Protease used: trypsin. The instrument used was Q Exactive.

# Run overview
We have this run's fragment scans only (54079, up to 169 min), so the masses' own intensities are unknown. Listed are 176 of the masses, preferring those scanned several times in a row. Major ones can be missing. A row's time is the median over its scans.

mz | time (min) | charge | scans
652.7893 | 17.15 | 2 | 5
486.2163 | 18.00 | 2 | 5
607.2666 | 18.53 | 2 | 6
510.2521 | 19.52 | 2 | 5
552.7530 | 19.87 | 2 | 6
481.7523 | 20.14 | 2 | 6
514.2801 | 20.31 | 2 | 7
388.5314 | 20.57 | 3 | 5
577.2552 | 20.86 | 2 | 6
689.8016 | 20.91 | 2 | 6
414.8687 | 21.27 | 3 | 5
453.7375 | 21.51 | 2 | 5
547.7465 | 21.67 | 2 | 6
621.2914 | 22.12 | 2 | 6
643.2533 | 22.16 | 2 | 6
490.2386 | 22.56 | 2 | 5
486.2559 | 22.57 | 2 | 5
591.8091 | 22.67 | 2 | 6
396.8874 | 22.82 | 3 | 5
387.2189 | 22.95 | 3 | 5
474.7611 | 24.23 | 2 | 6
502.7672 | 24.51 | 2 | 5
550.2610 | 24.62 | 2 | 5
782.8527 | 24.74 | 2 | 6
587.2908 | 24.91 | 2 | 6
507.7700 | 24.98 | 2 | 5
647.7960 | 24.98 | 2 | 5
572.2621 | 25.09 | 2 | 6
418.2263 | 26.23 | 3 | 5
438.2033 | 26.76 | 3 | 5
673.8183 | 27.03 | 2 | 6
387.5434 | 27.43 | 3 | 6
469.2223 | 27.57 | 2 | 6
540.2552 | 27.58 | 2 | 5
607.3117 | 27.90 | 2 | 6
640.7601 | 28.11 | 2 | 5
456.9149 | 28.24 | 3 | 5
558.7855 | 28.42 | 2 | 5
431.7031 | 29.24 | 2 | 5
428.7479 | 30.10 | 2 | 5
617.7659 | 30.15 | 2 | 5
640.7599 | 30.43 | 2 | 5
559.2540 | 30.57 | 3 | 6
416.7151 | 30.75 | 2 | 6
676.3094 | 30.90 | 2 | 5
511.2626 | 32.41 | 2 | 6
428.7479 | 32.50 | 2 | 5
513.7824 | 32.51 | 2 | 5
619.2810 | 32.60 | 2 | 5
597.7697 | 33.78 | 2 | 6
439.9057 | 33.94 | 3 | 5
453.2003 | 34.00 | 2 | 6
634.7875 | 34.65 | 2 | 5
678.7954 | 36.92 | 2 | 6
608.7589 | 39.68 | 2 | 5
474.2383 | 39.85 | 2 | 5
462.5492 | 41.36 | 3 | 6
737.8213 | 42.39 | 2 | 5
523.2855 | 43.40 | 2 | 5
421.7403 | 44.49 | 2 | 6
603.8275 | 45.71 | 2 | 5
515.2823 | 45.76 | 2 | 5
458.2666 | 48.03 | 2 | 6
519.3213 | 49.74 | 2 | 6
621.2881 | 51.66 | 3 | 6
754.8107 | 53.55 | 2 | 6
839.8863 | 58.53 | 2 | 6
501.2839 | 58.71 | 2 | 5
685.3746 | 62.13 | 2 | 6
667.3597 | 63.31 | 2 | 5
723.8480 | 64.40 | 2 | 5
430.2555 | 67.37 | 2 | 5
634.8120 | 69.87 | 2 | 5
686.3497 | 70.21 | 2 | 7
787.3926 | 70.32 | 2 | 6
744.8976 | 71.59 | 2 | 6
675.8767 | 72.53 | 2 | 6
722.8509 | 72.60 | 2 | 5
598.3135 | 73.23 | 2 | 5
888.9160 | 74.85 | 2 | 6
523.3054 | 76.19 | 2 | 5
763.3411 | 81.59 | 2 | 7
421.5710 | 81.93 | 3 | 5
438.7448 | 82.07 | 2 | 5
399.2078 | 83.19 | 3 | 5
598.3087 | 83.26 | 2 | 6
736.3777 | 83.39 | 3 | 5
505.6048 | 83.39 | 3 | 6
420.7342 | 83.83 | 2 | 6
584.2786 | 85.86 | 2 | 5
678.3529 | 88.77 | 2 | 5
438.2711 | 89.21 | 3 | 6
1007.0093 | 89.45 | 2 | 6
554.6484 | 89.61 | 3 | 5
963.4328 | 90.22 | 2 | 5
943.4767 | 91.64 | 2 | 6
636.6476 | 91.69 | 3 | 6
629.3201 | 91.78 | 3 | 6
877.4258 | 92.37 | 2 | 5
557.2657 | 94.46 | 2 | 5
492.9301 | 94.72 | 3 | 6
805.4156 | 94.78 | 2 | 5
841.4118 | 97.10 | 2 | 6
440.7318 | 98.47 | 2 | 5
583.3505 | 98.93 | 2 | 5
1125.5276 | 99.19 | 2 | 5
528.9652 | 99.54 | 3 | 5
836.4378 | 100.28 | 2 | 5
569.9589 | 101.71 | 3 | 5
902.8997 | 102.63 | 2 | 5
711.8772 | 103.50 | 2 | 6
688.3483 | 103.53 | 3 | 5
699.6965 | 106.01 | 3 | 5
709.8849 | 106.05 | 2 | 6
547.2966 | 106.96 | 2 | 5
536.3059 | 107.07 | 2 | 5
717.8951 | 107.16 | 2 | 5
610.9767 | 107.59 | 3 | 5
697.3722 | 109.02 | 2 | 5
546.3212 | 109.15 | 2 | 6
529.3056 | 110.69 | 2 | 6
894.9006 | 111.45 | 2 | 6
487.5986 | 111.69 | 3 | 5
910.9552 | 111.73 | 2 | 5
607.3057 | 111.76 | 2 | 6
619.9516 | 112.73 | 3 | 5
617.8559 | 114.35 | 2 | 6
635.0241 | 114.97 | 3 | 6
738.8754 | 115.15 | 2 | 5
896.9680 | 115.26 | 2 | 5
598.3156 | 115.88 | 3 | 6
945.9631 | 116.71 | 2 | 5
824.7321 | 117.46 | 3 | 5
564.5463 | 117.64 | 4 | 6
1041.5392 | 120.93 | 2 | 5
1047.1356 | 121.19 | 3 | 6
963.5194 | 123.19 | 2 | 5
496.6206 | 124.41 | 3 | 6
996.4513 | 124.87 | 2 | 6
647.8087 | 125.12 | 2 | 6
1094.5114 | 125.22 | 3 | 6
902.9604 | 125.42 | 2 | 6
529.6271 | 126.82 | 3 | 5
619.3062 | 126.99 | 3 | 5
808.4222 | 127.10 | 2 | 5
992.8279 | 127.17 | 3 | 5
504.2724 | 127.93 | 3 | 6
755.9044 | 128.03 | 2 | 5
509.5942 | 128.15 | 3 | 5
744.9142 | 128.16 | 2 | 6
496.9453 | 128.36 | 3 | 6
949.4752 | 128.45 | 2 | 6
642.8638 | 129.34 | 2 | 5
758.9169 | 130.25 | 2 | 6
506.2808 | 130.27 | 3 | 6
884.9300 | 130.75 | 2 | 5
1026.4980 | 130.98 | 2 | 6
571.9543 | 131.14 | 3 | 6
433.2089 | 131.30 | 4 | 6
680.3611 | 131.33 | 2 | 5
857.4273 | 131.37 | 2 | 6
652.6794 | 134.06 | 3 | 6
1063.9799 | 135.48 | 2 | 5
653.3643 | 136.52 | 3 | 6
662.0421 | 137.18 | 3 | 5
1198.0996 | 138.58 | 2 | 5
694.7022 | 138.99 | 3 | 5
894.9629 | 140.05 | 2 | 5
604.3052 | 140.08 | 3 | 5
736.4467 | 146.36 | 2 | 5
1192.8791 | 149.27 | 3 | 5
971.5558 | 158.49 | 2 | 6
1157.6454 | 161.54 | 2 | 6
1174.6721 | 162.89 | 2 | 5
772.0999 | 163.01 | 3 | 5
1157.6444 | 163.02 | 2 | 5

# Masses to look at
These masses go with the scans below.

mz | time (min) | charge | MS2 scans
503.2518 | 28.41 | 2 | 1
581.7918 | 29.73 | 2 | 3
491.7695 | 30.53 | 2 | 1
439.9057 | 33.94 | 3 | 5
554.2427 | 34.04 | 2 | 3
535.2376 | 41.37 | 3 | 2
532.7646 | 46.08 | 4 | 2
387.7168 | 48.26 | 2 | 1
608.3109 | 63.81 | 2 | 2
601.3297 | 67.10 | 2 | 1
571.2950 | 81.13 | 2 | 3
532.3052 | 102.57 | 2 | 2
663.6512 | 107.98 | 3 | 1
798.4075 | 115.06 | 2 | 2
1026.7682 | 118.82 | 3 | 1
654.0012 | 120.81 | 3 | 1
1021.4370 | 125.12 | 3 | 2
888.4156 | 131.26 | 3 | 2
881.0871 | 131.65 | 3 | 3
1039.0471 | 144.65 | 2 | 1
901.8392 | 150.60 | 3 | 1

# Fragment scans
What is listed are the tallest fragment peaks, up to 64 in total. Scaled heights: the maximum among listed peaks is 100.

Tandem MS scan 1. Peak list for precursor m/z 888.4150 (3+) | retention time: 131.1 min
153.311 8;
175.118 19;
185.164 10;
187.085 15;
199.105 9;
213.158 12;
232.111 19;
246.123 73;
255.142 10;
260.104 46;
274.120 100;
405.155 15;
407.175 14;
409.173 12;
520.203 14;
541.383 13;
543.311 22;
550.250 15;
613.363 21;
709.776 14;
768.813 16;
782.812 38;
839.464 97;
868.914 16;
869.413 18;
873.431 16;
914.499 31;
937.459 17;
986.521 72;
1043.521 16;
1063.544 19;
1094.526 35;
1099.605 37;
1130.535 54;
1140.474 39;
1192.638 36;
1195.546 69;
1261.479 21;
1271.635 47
Proposed peptides:
1. SWMAAQDQPHENFIFPEEVLPR and a sodium ion in place of a proton (+21.982 Da), position not fixed by the fragments	0.40
Peak annotations: 274.120 b2, 839.464 y7, 246.123 a2, 986.521 y8, 1195.546 y20^2, 782.812 b13^2, 1099.605 y9, 1094.526 y18^2, 613.363 y5, 175.118 y1, 937.459 y15^2, 873.431 y14^2, 405.155 b3, 213.158 internal VL, 185.164 internal VL-CO, 255.142 y2-NH3

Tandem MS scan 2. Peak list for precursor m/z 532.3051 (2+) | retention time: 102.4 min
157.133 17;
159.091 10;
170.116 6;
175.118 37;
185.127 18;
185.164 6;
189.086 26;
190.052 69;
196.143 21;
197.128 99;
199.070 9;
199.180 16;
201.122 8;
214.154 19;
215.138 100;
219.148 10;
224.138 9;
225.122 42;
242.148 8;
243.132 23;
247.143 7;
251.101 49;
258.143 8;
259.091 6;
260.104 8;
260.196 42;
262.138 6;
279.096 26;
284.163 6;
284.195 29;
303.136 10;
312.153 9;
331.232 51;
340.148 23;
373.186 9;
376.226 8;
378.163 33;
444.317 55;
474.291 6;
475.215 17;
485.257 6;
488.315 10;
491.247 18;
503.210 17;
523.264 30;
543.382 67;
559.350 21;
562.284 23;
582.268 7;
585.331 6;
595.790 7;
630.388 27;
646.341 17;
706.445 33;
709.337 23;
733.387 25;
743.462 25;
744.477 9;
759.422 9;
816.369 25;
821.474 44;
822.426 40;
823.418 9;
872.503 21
Proposed peptides:
1. ELDYVLAIK	0.99
Peak annotations: 215.138 a2, 543.382 y5, 444.317 y4, 331.232 y3, 821.474 y7, 260.196 y2, 225.122 b2-H2O, 706.445 y6, 378.163 internal DYV, 284.195 internal VLA, 243.132 b2, 340.148 b3-H2O, 491.247 internal LDYV, 503.210 b4-H2O

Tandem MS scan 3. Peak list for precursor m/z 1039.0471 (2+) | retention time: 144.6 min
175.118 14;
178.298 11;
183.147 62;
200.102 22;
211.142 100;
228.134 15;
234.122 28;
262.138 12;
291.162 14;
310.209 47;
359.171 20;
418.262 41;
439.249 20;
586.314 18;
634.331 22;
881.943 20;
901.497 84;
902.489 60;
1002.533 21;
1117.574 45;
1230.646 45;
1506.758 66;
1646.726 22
Proposed peptides:
1. NFPLVEFIDTPGLTDGTLK	0.90
Peak annotations: 211.142 internal PL, 901.497 y9, 1506.758 y14, 183.147 internal PL-CO, 310.209 internal PLV, 1117.574 y11, 1230.646 y12, 418.262 y4, 234.122 a2, 634.331 y6, 1002.533 y10, 359.171 b3, 439.249 internal PLVE

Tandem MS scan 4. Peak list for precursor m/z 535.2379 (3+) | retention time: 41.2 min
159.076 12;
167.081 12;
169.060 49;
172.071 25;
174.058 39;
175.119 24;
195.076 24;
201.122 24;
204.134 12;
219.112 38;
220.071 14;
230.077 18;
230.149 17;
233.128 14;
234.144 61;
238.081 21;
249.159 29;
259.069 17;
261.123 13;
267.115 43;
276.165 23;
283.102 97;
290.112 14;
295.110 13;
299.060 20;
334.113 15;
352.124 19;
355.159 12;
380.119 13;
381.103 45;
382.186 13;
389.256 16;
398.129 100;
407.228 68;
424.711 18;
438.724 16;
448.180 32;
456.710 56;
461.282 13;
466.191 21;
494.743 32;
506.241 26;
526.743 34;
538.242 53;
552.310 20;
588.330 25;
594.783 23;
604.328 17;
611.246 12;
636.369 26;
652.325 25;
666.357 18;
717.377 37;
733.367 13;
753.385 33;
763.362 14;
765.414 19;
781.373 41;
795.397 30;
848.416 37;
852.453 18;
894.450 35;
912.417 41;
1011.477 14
Proposed peptides:
1. EGNDLYMEM(+15.99)KE(+14.02)SK	0.50
2. EGNDLYMEM(+15.99)K(+14.02)ESK	0.25
3. EGNDLYME(+14.02)M(+15.99)KESK	0.10
Peak annotations under the best match: 398.129 b4-H2O, 283.102 b3-H2O, 234.144 y2, 456.710 y7^2, 538.242 y8^2, 169.060 b2-H2O, 912.417 y7, 781.373 y6, 848.416 y7-CH4SO, 717.377 y6-CH4SO, 506.241 y8-CH4SO^2, 588.330 y5-CH4SO, 652.325 y5, 594.783 y9^2, 424.711 y7-CH4SO^2, 763.362 y6-H2O, 1011.477 y8-CH4SO, 382.186 y6-H2O^2, 159.076 a2

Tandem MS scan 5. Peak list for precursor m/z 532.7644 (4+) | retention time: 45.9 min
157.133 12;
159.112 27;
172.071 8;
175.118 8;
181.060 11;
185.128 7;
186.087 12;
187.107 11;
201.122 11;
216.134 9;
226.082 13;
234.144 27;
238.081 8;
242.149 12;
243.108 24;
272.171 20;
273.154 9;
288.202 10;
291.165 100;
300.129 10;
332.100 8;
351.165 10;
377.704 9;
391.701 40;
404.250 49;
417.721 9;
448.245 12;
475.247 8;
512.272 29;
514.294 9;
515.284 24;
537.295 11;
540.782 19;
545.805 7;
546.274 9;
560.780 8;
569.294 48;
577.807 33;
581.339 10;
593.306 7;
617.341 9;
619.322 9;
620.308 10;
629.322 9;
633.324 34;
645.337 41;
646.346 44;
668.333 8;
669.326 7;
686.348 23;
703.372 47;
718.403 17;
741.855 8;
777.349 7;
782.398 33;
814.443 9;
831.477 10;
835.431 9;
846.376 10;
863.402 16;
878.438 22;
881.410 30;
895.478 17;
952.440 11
Proposed peptides:
1. M(+15.99)REILHVQGGQC(+57.02)GNQIGSK	0.99
Peak annotations: 291.165 y3, 404.250 y4, 569.294 b10^2, 703.372 y7, 646.346 y6, 633.324 b11^2, 512.272 b8^2, 234.144 y2, 243.108 internal NQ, 515.284 y5-NH3, 686.348 y7-NH3, 540.782 b9^2, 895.478 b7, 863.402 y8, 242.149 internal QI, 186.087 internal QG, 448.245 b7^2, 831.477 b7-CH4SO, 846.376 y8-NH3, 300.129 internal GNQ, 216.134 y2-H2O, 546.274 b4, 629.322 y6-NH3, 514.294 y5-H2O, 273.154 y3-H2O, 172.071 internal GN, 741.855 b13^2, 560.780 b10-NH3^2, 332.100 internal C(+57.02)GN

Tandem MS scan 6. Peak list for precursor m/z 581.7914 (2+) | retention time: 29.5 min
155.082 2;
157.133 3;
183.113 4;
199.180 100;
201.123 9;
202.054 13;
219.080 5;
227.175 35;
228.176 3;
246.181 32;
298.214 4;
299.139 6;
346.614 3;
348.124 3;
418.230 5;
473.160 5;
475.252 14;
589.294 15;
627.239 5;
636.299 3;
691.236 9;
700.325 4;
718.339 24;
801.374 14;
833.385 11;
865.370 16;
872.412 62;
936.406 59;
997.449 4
Proposed peptides:
1. IIAMEEGGDVK as its M+1 isotope	0.90
Peak annotations: 199.180 a2, 227.175 b2, 246.181 y2, 475.252 y5, 801.374 b8, 418.230 y4, 298.214 b3

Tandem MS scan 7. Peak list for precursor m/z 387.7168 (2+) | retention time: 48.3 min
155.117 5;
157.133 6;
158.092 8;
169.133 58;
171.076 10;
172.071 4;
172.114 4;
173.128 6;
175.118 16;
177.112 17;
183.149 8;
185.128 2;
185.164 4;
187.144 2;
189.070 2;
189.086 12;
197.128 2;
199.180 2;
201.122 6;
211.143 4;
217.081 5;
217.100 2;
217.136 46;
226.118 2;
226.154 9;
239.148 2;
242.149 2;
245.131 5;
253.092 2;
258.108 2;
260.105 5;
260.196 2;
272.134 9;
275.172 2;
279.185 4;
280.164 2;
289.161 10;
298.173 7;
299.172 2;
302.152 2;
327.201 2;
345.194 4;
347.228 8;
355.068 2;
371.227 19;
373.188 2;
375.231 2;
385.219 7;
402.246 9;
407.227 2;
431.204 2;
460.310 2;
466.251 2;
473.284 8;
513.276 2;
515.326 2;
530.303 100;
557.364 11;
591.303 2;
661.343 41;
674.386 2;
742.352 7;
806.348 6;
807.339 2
Proposed peptides:
1. IMGALGGR	0.99
Peak annotations: 530.303 y6, 217.136 a2, 661.343 y7, 175.118 y1, 289.161 y3, 272.134 y3-NH3, 402.246 y4, 473.284 y5, 158.092 y1-NH3, 385.219 y4-NH3, 157.133 internal AL-CO, 245.131 b2, 260.105 internal MGA, 345.194 a4, 189.070 internal MG, 242.149 internal GAL, 302.152 b3, 513.276 y6-NH3, 185.128 internal AL, 373.188 b4, 299.172 internal GALG

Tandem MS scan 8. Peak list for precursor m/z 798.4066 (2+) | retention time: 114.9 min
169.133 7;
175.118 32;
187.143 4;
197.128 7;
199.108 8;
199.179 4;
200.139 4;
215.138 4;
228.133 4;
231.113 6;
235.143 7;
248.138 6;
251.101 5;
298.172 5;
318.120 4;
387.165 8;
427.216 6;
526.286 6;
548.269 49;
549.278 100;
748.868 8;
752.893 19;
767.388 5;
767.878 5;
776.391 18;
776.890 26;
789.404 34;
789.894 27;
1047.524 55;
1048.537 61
Proposed peptides:
1. VPTIDVSVVDLTC(+57.02)R plus a sodium ion in place of a proton (+21.982 Da), site not determined	0.40
Peak annotations: 549.278 y4, 1048.537 y9, 1047.524 b10, 548.269 b5, 789.404 precursor-H2O^2, 175.118 y1, 789.894 precursor-NH3^2, 199.108 internal PT, 748.868 y13^2, 169.133 a2, 197.128 b2, 251.101 internal ID(+21.98), 298.172 b3, 187.143 internal TI-CO, 215.138 internal TI, 318.120 y2-NH3

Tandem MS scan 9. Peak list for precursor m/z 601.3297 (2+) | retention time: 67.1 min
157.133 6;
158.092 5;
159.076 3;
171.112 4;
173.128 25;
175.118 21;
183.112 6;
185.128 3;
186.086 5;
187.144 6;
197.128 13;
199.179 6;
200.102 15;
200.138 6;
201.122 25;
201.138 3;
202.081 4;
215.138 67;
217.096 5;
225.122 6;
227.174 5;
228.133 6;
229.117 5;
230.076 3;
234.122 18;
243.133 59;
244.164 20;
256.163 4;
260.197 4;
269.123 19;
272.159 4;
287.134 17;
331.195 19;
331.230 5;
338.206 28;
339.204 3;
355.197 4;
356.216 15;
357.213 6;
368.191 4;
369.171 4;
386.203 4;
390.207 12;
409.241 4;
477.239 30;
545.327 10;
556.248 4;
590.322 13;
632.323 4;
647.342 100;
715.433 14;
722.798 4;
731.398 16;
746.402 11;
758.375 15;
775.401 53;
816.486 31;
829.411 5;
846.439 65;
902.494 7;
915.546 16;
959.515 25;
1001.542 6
Proposed peptides:
1. ELLAQGISSQR	0.99
Peak annotations: 647.342 y6, 215.138 a2, 846.439 y8, 243.133 b2, 775.401 y7, 477.239 y4, 338.206 b3-H2O, 959.515 y9, 201.122 internal IS, 173.128 internal IS-CO, 175.118 y1, 356.216 b3, 200.102 internal AQ, 758.375 y7-NH3, 590.322 y5, 390.207 y3, 199.179 internal LL-CO, 157.133 internal LA-CO, 225.122 b2-H2O, 183.112 internal IS-H2O, 186.086 internal QG, 829.411 y8-NH3, 158.092 y1-NH3, 227.174 internal LL, 409.241 b4-H2O, 171.112 internal GI, 386.203 internal QGIS, 185.128 internal LA

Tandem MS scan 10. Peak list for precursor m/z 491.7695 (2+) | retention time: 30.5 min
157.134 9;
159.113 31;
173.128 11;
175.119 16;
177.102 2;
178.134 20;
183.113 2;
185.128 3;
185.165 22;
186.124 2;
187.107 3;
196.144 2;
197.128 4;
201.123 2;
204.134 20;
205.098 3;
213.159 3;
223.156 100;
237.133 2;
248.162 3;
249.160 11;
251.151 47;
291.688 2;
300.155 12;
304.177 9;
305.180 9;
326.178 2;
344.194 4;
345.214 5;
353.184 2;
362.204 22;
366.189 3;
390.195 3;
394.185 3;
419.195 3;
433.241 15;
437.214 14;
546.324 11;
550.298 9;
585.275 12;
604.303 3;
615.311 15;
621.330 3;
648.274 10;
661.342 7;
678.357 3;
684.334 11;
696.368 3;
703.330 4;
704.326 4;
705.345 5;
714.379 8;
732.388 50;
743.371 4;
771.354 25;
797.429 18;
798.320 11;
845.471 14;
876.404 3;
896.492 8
Proposed peptides: unknown

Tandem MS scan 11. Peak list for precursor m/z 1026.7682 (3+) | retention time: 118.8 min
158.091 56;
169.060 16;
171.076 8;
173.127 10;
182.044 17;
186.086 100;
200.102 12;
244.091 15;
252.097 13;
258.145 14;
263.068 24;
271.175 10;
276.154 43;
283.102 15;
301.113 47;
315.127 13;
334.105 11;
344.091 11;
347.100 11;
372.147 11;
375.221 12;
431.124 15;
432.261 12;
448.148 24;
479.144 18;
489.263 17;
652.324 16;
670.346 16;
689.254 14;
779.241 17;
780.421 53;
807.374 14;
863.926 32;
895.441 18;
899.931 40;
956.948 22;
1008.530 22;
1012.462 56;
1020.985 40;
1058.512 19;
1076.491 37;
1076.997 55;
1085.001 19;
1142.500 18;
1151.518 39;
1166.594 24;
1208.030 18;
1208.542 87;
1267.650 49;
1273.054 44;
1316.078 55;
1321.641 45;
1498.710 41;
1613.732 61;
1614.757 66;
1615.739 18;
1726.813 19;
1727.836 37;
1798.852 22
Proposed peptides:
1. NADM(+15.99)SEDMQQDAIDCAAQAMEKYNIEK	0.90
Peak annotations: 186.086 b2, 1613.732 y14, 1012.462 y18-NH3^2, 158.091 a2, 1316.078 y23^2, 1076.997 y19-NH3^2 isotope, 301.113 b3, 276.154 y2, 1498.710 y13, 1020.985 y18^2, 1076.491 y19-NH3^2, 863.926 y15^2, 448.148 b4, 263.068 internal DM(+15.99), 956.948 y17^2, 1726.813 y15, 1085.001 y19^2, 479.144 internal DM(+15.99)SE, 1208.030 y21^2, 779.241 b7, 169.060 b2-NH3, 431.124 b4-NH3, 283.102 b3-H2O, 244.091 internal QD, 807.374 y14^2, 258.145 y2-H2O, 315.127 internal QDA, 200.102 internal AQ, 334.105 internal ADM(+15.99)

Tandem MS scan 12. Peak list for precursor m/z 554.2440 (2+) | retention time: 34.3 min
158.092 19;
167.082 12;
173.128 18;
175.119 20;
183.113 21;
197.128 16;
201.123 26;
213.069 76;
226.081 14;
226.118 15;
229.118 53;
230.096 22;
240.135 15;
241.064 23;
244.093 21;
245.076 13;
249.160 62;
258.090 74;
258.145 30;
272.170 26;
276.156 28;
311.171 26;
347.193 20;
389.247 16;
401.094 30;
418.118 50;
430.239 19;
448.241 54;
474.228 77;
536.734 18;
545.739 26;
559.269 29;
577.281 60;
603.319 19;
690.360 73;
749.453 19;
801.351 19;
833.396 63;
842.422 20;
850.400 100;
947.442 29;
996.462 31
Proposed peptides:
1. C(+57.02)PC(+57.02)LETAEK	0.99
Peak annotations: 850.400 y7, 474.228 y8^2, 258.090 b2, 690.360 y6, 577.281 y5, 448.241 y4, 418.118 b3, 258.145 y2-H2O, 559.269 y5-H2O, 947.442 y8, 276.156 y2, 545.739 precursor-NH3^2, 230.096 a2, 347.193 y3

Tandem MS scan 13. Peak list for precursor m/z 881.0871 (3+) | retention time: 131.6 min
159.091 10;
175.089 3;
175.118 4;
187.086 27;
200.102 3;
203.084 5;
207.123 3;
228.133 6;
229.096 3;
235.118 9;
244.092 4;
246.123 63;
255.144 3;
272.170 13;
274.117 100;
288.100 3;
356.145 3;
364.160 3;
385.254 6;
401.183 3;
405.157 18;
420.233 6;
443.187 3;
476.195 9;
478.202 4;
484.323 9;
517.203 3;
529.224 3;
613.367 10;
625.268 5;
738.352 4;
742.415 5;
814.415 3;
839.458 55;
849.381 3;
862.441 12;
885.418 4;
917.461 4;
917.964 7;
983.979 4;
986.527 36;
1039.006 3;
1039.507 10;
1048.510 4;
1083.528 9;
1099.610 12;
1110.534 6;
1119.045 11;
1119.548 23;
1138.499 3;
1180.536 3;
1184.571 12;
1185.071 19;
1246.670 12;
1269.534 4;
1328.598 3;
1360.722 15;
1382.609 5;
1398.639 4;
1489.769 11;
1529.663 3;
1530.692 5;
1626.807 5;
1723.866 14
Proposed peptides:
1. SWMAAQDQPHENFIFPEEVLPR	0.99
Peak annotations: 274.117 b2, 246.123 a2, 839.458 y7, 986.527 y8, 1119.548 y19^2 isotope, 1185.071 y20^2 isotope, 405.157 b3, 1360.722 y11, 1723.866 y14, 272.170 y2, 1246.670 y10, 1099.610 y9, 1184.571 y20^2, 862.441 y14^2, 1489.769 y12, 1119.045 y19^2, 159.091 immonium W, 613.367 y5, 1039.507 y17-NH3^2, 235.118 internal PH, 476.195 b4, 484.323 y4, 1083.528 y18^2, 917.964 y15-NH3^2, 1110.534 y19-NH3^2, 385.254 y3, 420.233 y7^2, 203.084 internal MA, 1626.807 y13, 625.268 internal PHENF, 244.092 internal QD, 478.202 internal DQPH, 983.979 y16^2, 738.352 internal PHENFI, 917.461 y15-H2O^2, 175.118 y1, 175.089 internal MA-CO, 255.144 y2-NH3, 443.187 internal AQDQ, 364.160 internal PHE, 1039.006 y17-H2O^2, 356.145 internal PEE, 200.102 internal AQ, 207.123 internal PH-CO, 529.224 b5-H2O

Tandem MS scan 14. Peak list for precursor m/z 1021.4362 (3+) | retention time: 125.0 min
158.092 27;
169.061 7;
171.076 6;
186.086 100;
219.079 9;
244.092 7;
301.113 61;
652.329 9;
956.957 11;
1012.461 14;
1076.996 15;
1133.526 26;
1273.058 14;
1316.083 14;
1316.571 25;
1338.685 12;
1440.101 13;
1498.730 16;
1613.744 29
Compared with scan 11, the neutral mass is about 16.00 Da lighter. Shared peaks include that scan's b2, b3, y13, y14, y17^2 and y23^2.
Proposed peptides:
1. NADMSEDMQQDAIDCAAQAMEKYNIEK	0.60
Peak annotations: 186.086 b2, 301.113 b3, 1613.744 y14, 158.092 a2, 1498.730 y13, 1316.083 y23^2, 1012.461 y18-NH3^2, 956.957 y17^2, 169.061 b2-NH3

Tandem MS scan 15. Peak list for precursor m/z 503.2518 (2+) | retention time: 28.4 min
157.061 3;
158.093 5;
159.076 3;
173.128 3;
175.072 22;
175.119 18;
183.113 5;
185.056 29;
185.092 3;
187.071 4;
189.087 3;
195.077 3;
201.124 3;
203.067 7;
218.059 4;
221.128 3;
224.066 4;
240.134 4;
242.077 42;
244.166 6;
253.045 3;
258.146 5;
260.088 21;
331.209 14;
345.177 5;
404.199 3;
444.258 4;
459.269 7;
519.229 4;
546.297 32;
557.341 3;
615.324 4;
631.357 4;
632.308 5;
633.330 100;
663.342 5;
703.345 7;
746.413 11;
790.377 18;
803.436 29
Proposed peptides:
1. DSGLSSQGVR	0.99
Peak annotations: 633.330 y6, 242.077 b3-H2O, 546.297 y5, 185.056 b2-H2O, 803.436 y8, 175.072 a2, 260.088 b3, 175.119 y1, 331.209 y3, 746.413 y7, 459.269 y4, 203.067 b2, 258.146 internal SGL, 183.113 internal LS-H2O, 345.177 internal SGLS, 158.093 y1-NH3, 615.324 y6-H2O, 240.134 internal SGL-H2O, 201.124 internal LS, 173.128 internal LS-CO

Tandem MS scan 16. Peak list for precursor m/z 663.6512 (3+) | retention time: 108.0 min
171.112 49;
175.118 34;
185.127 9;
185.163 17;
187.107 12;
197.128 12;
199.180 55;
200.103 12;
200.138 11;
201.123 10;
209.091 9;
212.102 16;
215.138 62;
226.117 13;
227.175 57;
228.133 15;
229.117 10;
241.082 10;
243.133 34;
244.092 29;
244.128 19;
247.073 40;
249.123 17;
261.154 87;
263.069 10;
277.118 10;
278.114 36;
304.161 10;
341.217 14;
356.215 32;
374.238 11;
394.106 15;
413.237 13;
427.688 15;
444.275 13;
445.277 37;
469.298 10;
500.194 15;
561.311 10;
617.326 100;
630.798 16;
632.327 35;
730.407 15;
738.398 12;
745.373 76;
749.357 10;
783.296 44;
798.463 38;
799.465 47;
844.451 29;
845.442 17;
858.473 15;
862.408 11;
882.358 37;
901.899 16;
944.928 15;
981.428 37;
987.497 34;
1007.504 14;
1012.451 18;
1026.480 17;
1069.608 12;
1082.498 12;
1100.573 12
Proposed peptides: unidentified

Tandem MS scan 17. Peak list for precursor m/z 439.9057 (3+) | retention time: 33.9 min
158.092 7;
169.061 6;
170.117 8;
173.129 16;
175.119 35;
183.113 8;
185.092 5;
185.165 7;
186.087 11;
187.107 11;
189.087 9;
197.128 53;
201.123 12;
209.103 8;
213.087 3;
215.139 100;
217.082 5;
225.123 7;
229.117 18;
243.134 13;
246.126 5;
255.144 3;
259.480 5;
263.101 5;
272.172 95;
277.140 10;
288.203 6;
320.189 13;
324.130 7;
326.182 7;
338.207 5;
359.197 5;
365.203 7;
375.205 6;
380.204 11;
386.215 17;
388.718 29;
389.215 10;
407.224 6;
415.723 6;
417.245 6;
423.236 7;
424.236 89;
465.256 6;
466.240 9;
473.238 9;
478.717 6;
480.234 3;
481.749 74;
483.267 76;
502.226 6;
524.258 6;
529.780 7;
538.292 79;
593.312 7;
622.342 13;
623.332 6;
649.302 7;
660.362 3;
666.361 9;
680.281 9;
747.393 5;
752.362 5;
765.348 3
Proposed peptides:
1. EILDAHRPPGGR	0.99
Peak annotations: 215.139 a2, 424.236 y8^2, 538.292 y10^2, 483.267 y5, 481.749 y9^2, 175.119 y1, 388.718 y7^2, 229.117 internal LD, 386.215 y4, 622.342 y6-NH3, 243.134 b2, 320.189 y6^2, 201.123 internal LD-CO, 380.204 y7-NH3^2, 466.240 y5-NH3, 473.238 y9-NH3^2, 209.103 internal AH, 365.203 internal AHR, 225.123 b2-H2O, 324.130 internal DAH, 529.780 y10-NH3^2, 158.092 y1-NH3, 415.723 y8-NH3^2, 359.197 y10^3, 338.207 b3-H2O, 480.234 internal DAHR

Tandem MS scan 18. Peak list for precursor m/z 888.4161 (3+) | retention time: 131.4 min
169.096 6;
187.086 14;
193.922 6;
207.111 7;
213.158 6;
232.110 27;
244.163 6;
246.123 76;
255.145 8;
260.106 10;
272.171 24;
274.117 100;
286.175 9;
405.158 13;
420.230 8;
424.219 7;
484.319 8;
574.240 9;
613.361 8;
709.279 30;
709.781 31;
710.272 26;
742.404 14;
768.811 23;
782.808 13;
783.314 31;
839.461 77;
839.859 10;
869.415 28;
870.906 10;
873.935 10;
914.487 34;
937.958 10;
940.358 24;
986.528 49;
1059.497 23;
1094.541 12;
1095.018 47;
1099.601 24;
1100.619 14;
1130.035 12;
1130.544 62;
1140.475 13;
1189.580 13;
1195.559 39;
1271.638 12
Compared with scan 13, this peptide measures about 21.99 Da heavier. The peaks in common include that scan's b3, y2, y4, y5, y7, y7^2, y8 and y9. Moved by the same mass, divided by the ion's charge: scan 13's y18^2 to 1094.541, y19^2 to 1130.035, y20^2 to 1195.559.
Proposed peptides:
1. SWMAAQDQPHENFIFPEEVLPR and a sodium ion in place of a proton (+21.982 Da), position not fixed by the fragments	0.90
Peak annotations: 274.117 b2, 839.461 y7, 246.123 a2, 986.528 y8, 1195.559 y20^2, 709.781 b12^2 isotope, 709.279 b12^2, 940.358 b8, 272.171 y2, 1099.601 y9, 742.404 y6, 782.808 b13^2, 405.158 b3, 1130.035 y19^2, 1094.541 y18^2, 420.230 y7^2, 484.319 y4, 613.361 y5, 255.145 y2-NH3, 213.158 internal VL

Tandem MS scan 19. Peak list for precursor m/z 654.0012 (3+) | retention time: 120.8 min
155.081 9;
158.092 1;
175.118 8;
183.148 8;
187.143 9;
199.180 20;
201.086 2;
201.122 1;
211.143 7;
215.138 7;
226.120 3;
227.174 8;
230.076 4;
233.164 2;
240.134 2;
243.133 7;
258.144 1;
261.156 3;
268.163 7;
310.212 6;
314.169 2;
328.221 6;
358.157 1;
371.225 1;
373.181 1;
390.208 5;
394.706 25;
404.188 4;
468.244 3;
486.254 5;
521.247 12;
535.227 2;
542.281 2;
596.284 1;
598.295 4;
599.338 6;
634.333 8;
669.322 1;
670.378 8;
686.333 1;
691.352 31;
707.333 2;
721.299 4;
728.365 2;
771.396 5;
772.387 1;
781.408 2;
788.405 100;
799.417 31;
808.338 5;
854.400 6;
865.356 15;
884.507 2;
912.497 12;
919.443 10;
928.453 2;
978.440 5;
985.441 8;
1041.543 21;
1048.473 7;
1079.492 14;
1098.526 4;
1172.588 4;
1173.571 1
Proposed peptides: no reliable match

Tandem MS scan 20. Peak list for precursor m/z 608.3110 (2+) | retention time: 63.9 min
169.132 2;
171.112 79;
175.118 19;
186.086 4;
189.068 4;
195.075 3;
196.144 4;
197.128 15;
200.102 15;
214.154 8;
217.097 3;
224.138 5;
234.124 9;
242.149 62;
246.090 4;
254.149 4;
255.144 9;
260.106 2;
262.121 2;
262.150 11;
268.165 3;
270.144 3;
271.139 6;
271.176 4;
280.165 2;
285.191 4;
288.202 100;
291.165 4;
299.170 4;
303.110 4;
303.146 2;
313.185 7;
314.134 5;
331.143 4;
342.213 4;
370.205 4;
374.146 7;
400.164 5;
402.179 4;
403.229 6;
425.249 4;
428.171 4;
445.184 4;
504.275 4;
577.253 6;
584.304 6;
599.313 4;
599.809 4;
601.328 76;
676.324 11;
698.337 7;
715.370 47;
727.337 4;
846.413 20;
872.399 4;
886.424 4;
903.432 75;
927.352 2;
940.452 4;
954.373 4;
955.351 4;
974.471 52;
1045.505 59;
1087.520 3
Proposed peptides:
1. AVAAGMNPTDVR(+14.02)	0.45
2. AVAAGMNPTD(+14.02)VR	0.25
Peak annotations under the best match: 288.202 y2, 171.112 b2, 601.328 y5, 903.432 y8, 242.149 b3, 1045.505 y10, 974.471 y9, 715.370 y6, 846.413 y7, 200.102 internal AAG, 214.154 a3, 698.337 y6-NH3, 313.185 b4, 374.146 internal AGMN, 584.304 y5-NH3, 403.229 y3, 314.134 internal PTD, 224.138 b3-H2O, 400.164 internal GMNP, 271.176 y2-NH3, 303.110 internal GMN, 342.213 a5, 504.275 y4, 370.205 b5, 285.191 a4, 246.090 internal MN, 299.170 internal VAAG, 189.068 internal GM, 331.143 internal AAGM, 260.106 internal AGM

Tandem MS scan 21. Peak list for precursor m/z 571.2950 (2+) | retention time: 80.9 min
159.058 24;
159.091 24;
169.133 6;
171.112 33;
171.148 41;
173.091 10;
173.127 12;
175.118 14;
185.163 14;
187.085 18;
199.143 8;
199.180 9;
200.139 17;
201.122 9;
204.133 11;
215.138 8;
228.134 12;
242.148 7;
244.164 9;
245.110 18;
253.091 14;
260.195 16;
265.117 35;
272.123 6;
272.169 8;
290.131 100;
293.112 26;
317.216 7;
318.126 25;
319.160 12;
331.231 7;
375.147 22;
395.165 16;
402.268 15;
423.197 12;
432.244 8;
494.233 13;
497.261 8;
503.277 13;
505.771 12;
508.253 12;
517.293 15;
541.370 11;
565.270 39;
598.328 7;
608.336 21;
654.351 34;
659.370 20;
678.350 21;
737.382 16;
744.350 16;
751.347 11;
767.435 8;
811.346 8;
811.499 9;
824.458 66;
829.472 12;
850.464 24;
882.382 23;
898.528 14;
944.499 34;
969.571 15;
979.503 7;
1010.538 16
Proposed peptides:
1. MWGLHDAAIK	0.99
Peak annotations: 290.131 a2, 824.458 y8, 654.351 y6, 318.126 b2, 159.091 immonium W, 882.382 b8, 375.147 b3, 260.195 y2, 395.165 internal HDAA, 1010.538 y9, 402.268 y4, 517.293 y5, 423.197 internal GLHD, 505.771 y9^2, 767.435 y7, 497.261 y9-NH3^2, 811.346 b7, 331.231 y3

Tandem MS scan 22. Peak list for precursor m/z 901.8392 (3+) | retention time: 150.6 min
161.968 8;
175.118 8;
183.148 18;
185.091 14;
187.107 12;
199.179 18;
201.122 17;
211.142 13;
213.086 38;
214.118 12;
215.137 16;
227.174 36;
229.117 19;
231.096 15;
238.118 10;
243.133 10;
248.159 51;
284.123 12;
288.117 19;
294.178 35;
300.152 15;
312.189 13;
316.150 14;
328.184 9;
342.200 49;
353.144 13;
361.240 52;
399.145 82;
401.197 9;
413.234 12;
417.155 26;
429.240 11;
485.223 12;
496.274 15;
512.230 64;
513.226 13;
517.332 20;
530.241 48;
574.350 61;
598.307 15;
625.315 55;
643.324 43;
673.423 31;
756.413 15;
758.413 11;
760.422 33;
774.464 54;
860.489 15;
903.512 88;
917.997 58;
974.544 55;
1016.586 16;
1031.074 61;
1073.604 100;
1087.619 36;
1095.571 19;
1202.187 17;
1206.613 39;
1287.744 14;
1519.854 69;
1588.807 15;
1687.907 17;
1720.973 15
Proposed peptides:
1. ETADLLLLDVTPLTLGIETVGGVLTK + a sodium ion in place of a proton (+21.982 Da) (site open)	0.90
Peak annotations: 1073.604 y11, 903.512 y9, 399.145 b4-H2O, 512.230 b5-H2O, 1031.074 y20^2, 574.350 y6, 917.997 y18^2, 974.544 y19^2, 625.315 b6-H2O, 774.464 y8, 361.240 y3, 248.159 y2, 342.200 internal DLL, 530.241 b5, 643.324 b6, 1206.613 b11, 213.086 b2-H2O, 1087.619 y21^2, 227.174 internal LL, 294.178 internal TPL-H2O, 673.423 y7, 417.155 b4, 517.332 y5, 288.117 internal TAD, 229.117 internal DL, 199.179 internal LL-CO, 183.148 internal PL-CO, 1687.907 b16, 201.122 internal VT, 215.137 internal LT, 1016.586 y10, 231.096 b2, 300.152 internal ADL, 756.413 b7, 1287.744 y13, 312.189 internal TPL, 211.142 internal PL, 413.234 internal ADLL, 284.123 b3-H2O, 214.118 internal VGG, 243.133 internal IE, 401.197 internal TADL

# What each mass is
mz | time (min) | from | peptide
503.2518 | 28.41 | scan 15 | DSGLSSQGVR
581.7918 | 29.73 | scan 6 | IIAMEEGGDVK as its M+1 isotope
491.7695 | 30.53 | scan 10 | unassigned
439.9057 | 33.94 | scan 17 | EILDAHRPPGGR
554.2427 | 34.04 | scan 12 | C(+57.02)PC(+57.02)LETAEK
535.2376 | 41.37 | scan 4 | EGNDLYMEM(+15.99)KE(+14.02)SK (site uncertain)
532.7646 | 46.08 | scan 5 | M(+15.99)REILHVQGGQC(+57.02)GNQIGSK
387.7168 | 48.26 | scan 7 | IMGALGGR
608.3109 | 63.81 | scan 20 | AVAAGMNPTDVR(+14.02) (only a guess)
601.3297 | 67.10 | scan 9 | ELLAQGISSQR
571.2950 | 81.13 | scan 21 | MWGLHDAAIK
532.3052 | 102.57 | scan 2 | ELDYVLAIK
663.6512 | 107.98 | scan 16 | unassigned
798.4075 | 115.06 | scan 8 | VPTIDVSVVDLTC(+57.02)R with a sodium ion in place of a proton (+21.982 Da) (unlocalised) (only a guess)
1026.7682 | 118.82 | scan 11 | NADM(+15.99)SEDMQQDAIDCAAQAMEKYNIEK
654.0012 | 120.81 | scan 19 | unassigned
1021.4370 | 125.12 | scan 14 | NADMSEDMQQDAIDCAAQAMEKYNIEK (uncertain)
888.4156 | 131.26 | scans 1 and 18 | SWMAAQDQPHENFIFPEEVLPR and a sodium ion in place of a proton (+21.982 Da), position not fixed by the fragments
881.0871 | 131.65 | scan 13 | SWMAAQDQPHENFIFPEEVLPR
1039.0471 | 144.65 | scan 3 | NFPLVEFIDTPGLTDGTLK
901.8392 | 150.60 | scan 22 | ETADLLLLDVTPLTLGIETVGGVLTK + a sodium ion in place of a proton (+21.982 Da) (site open)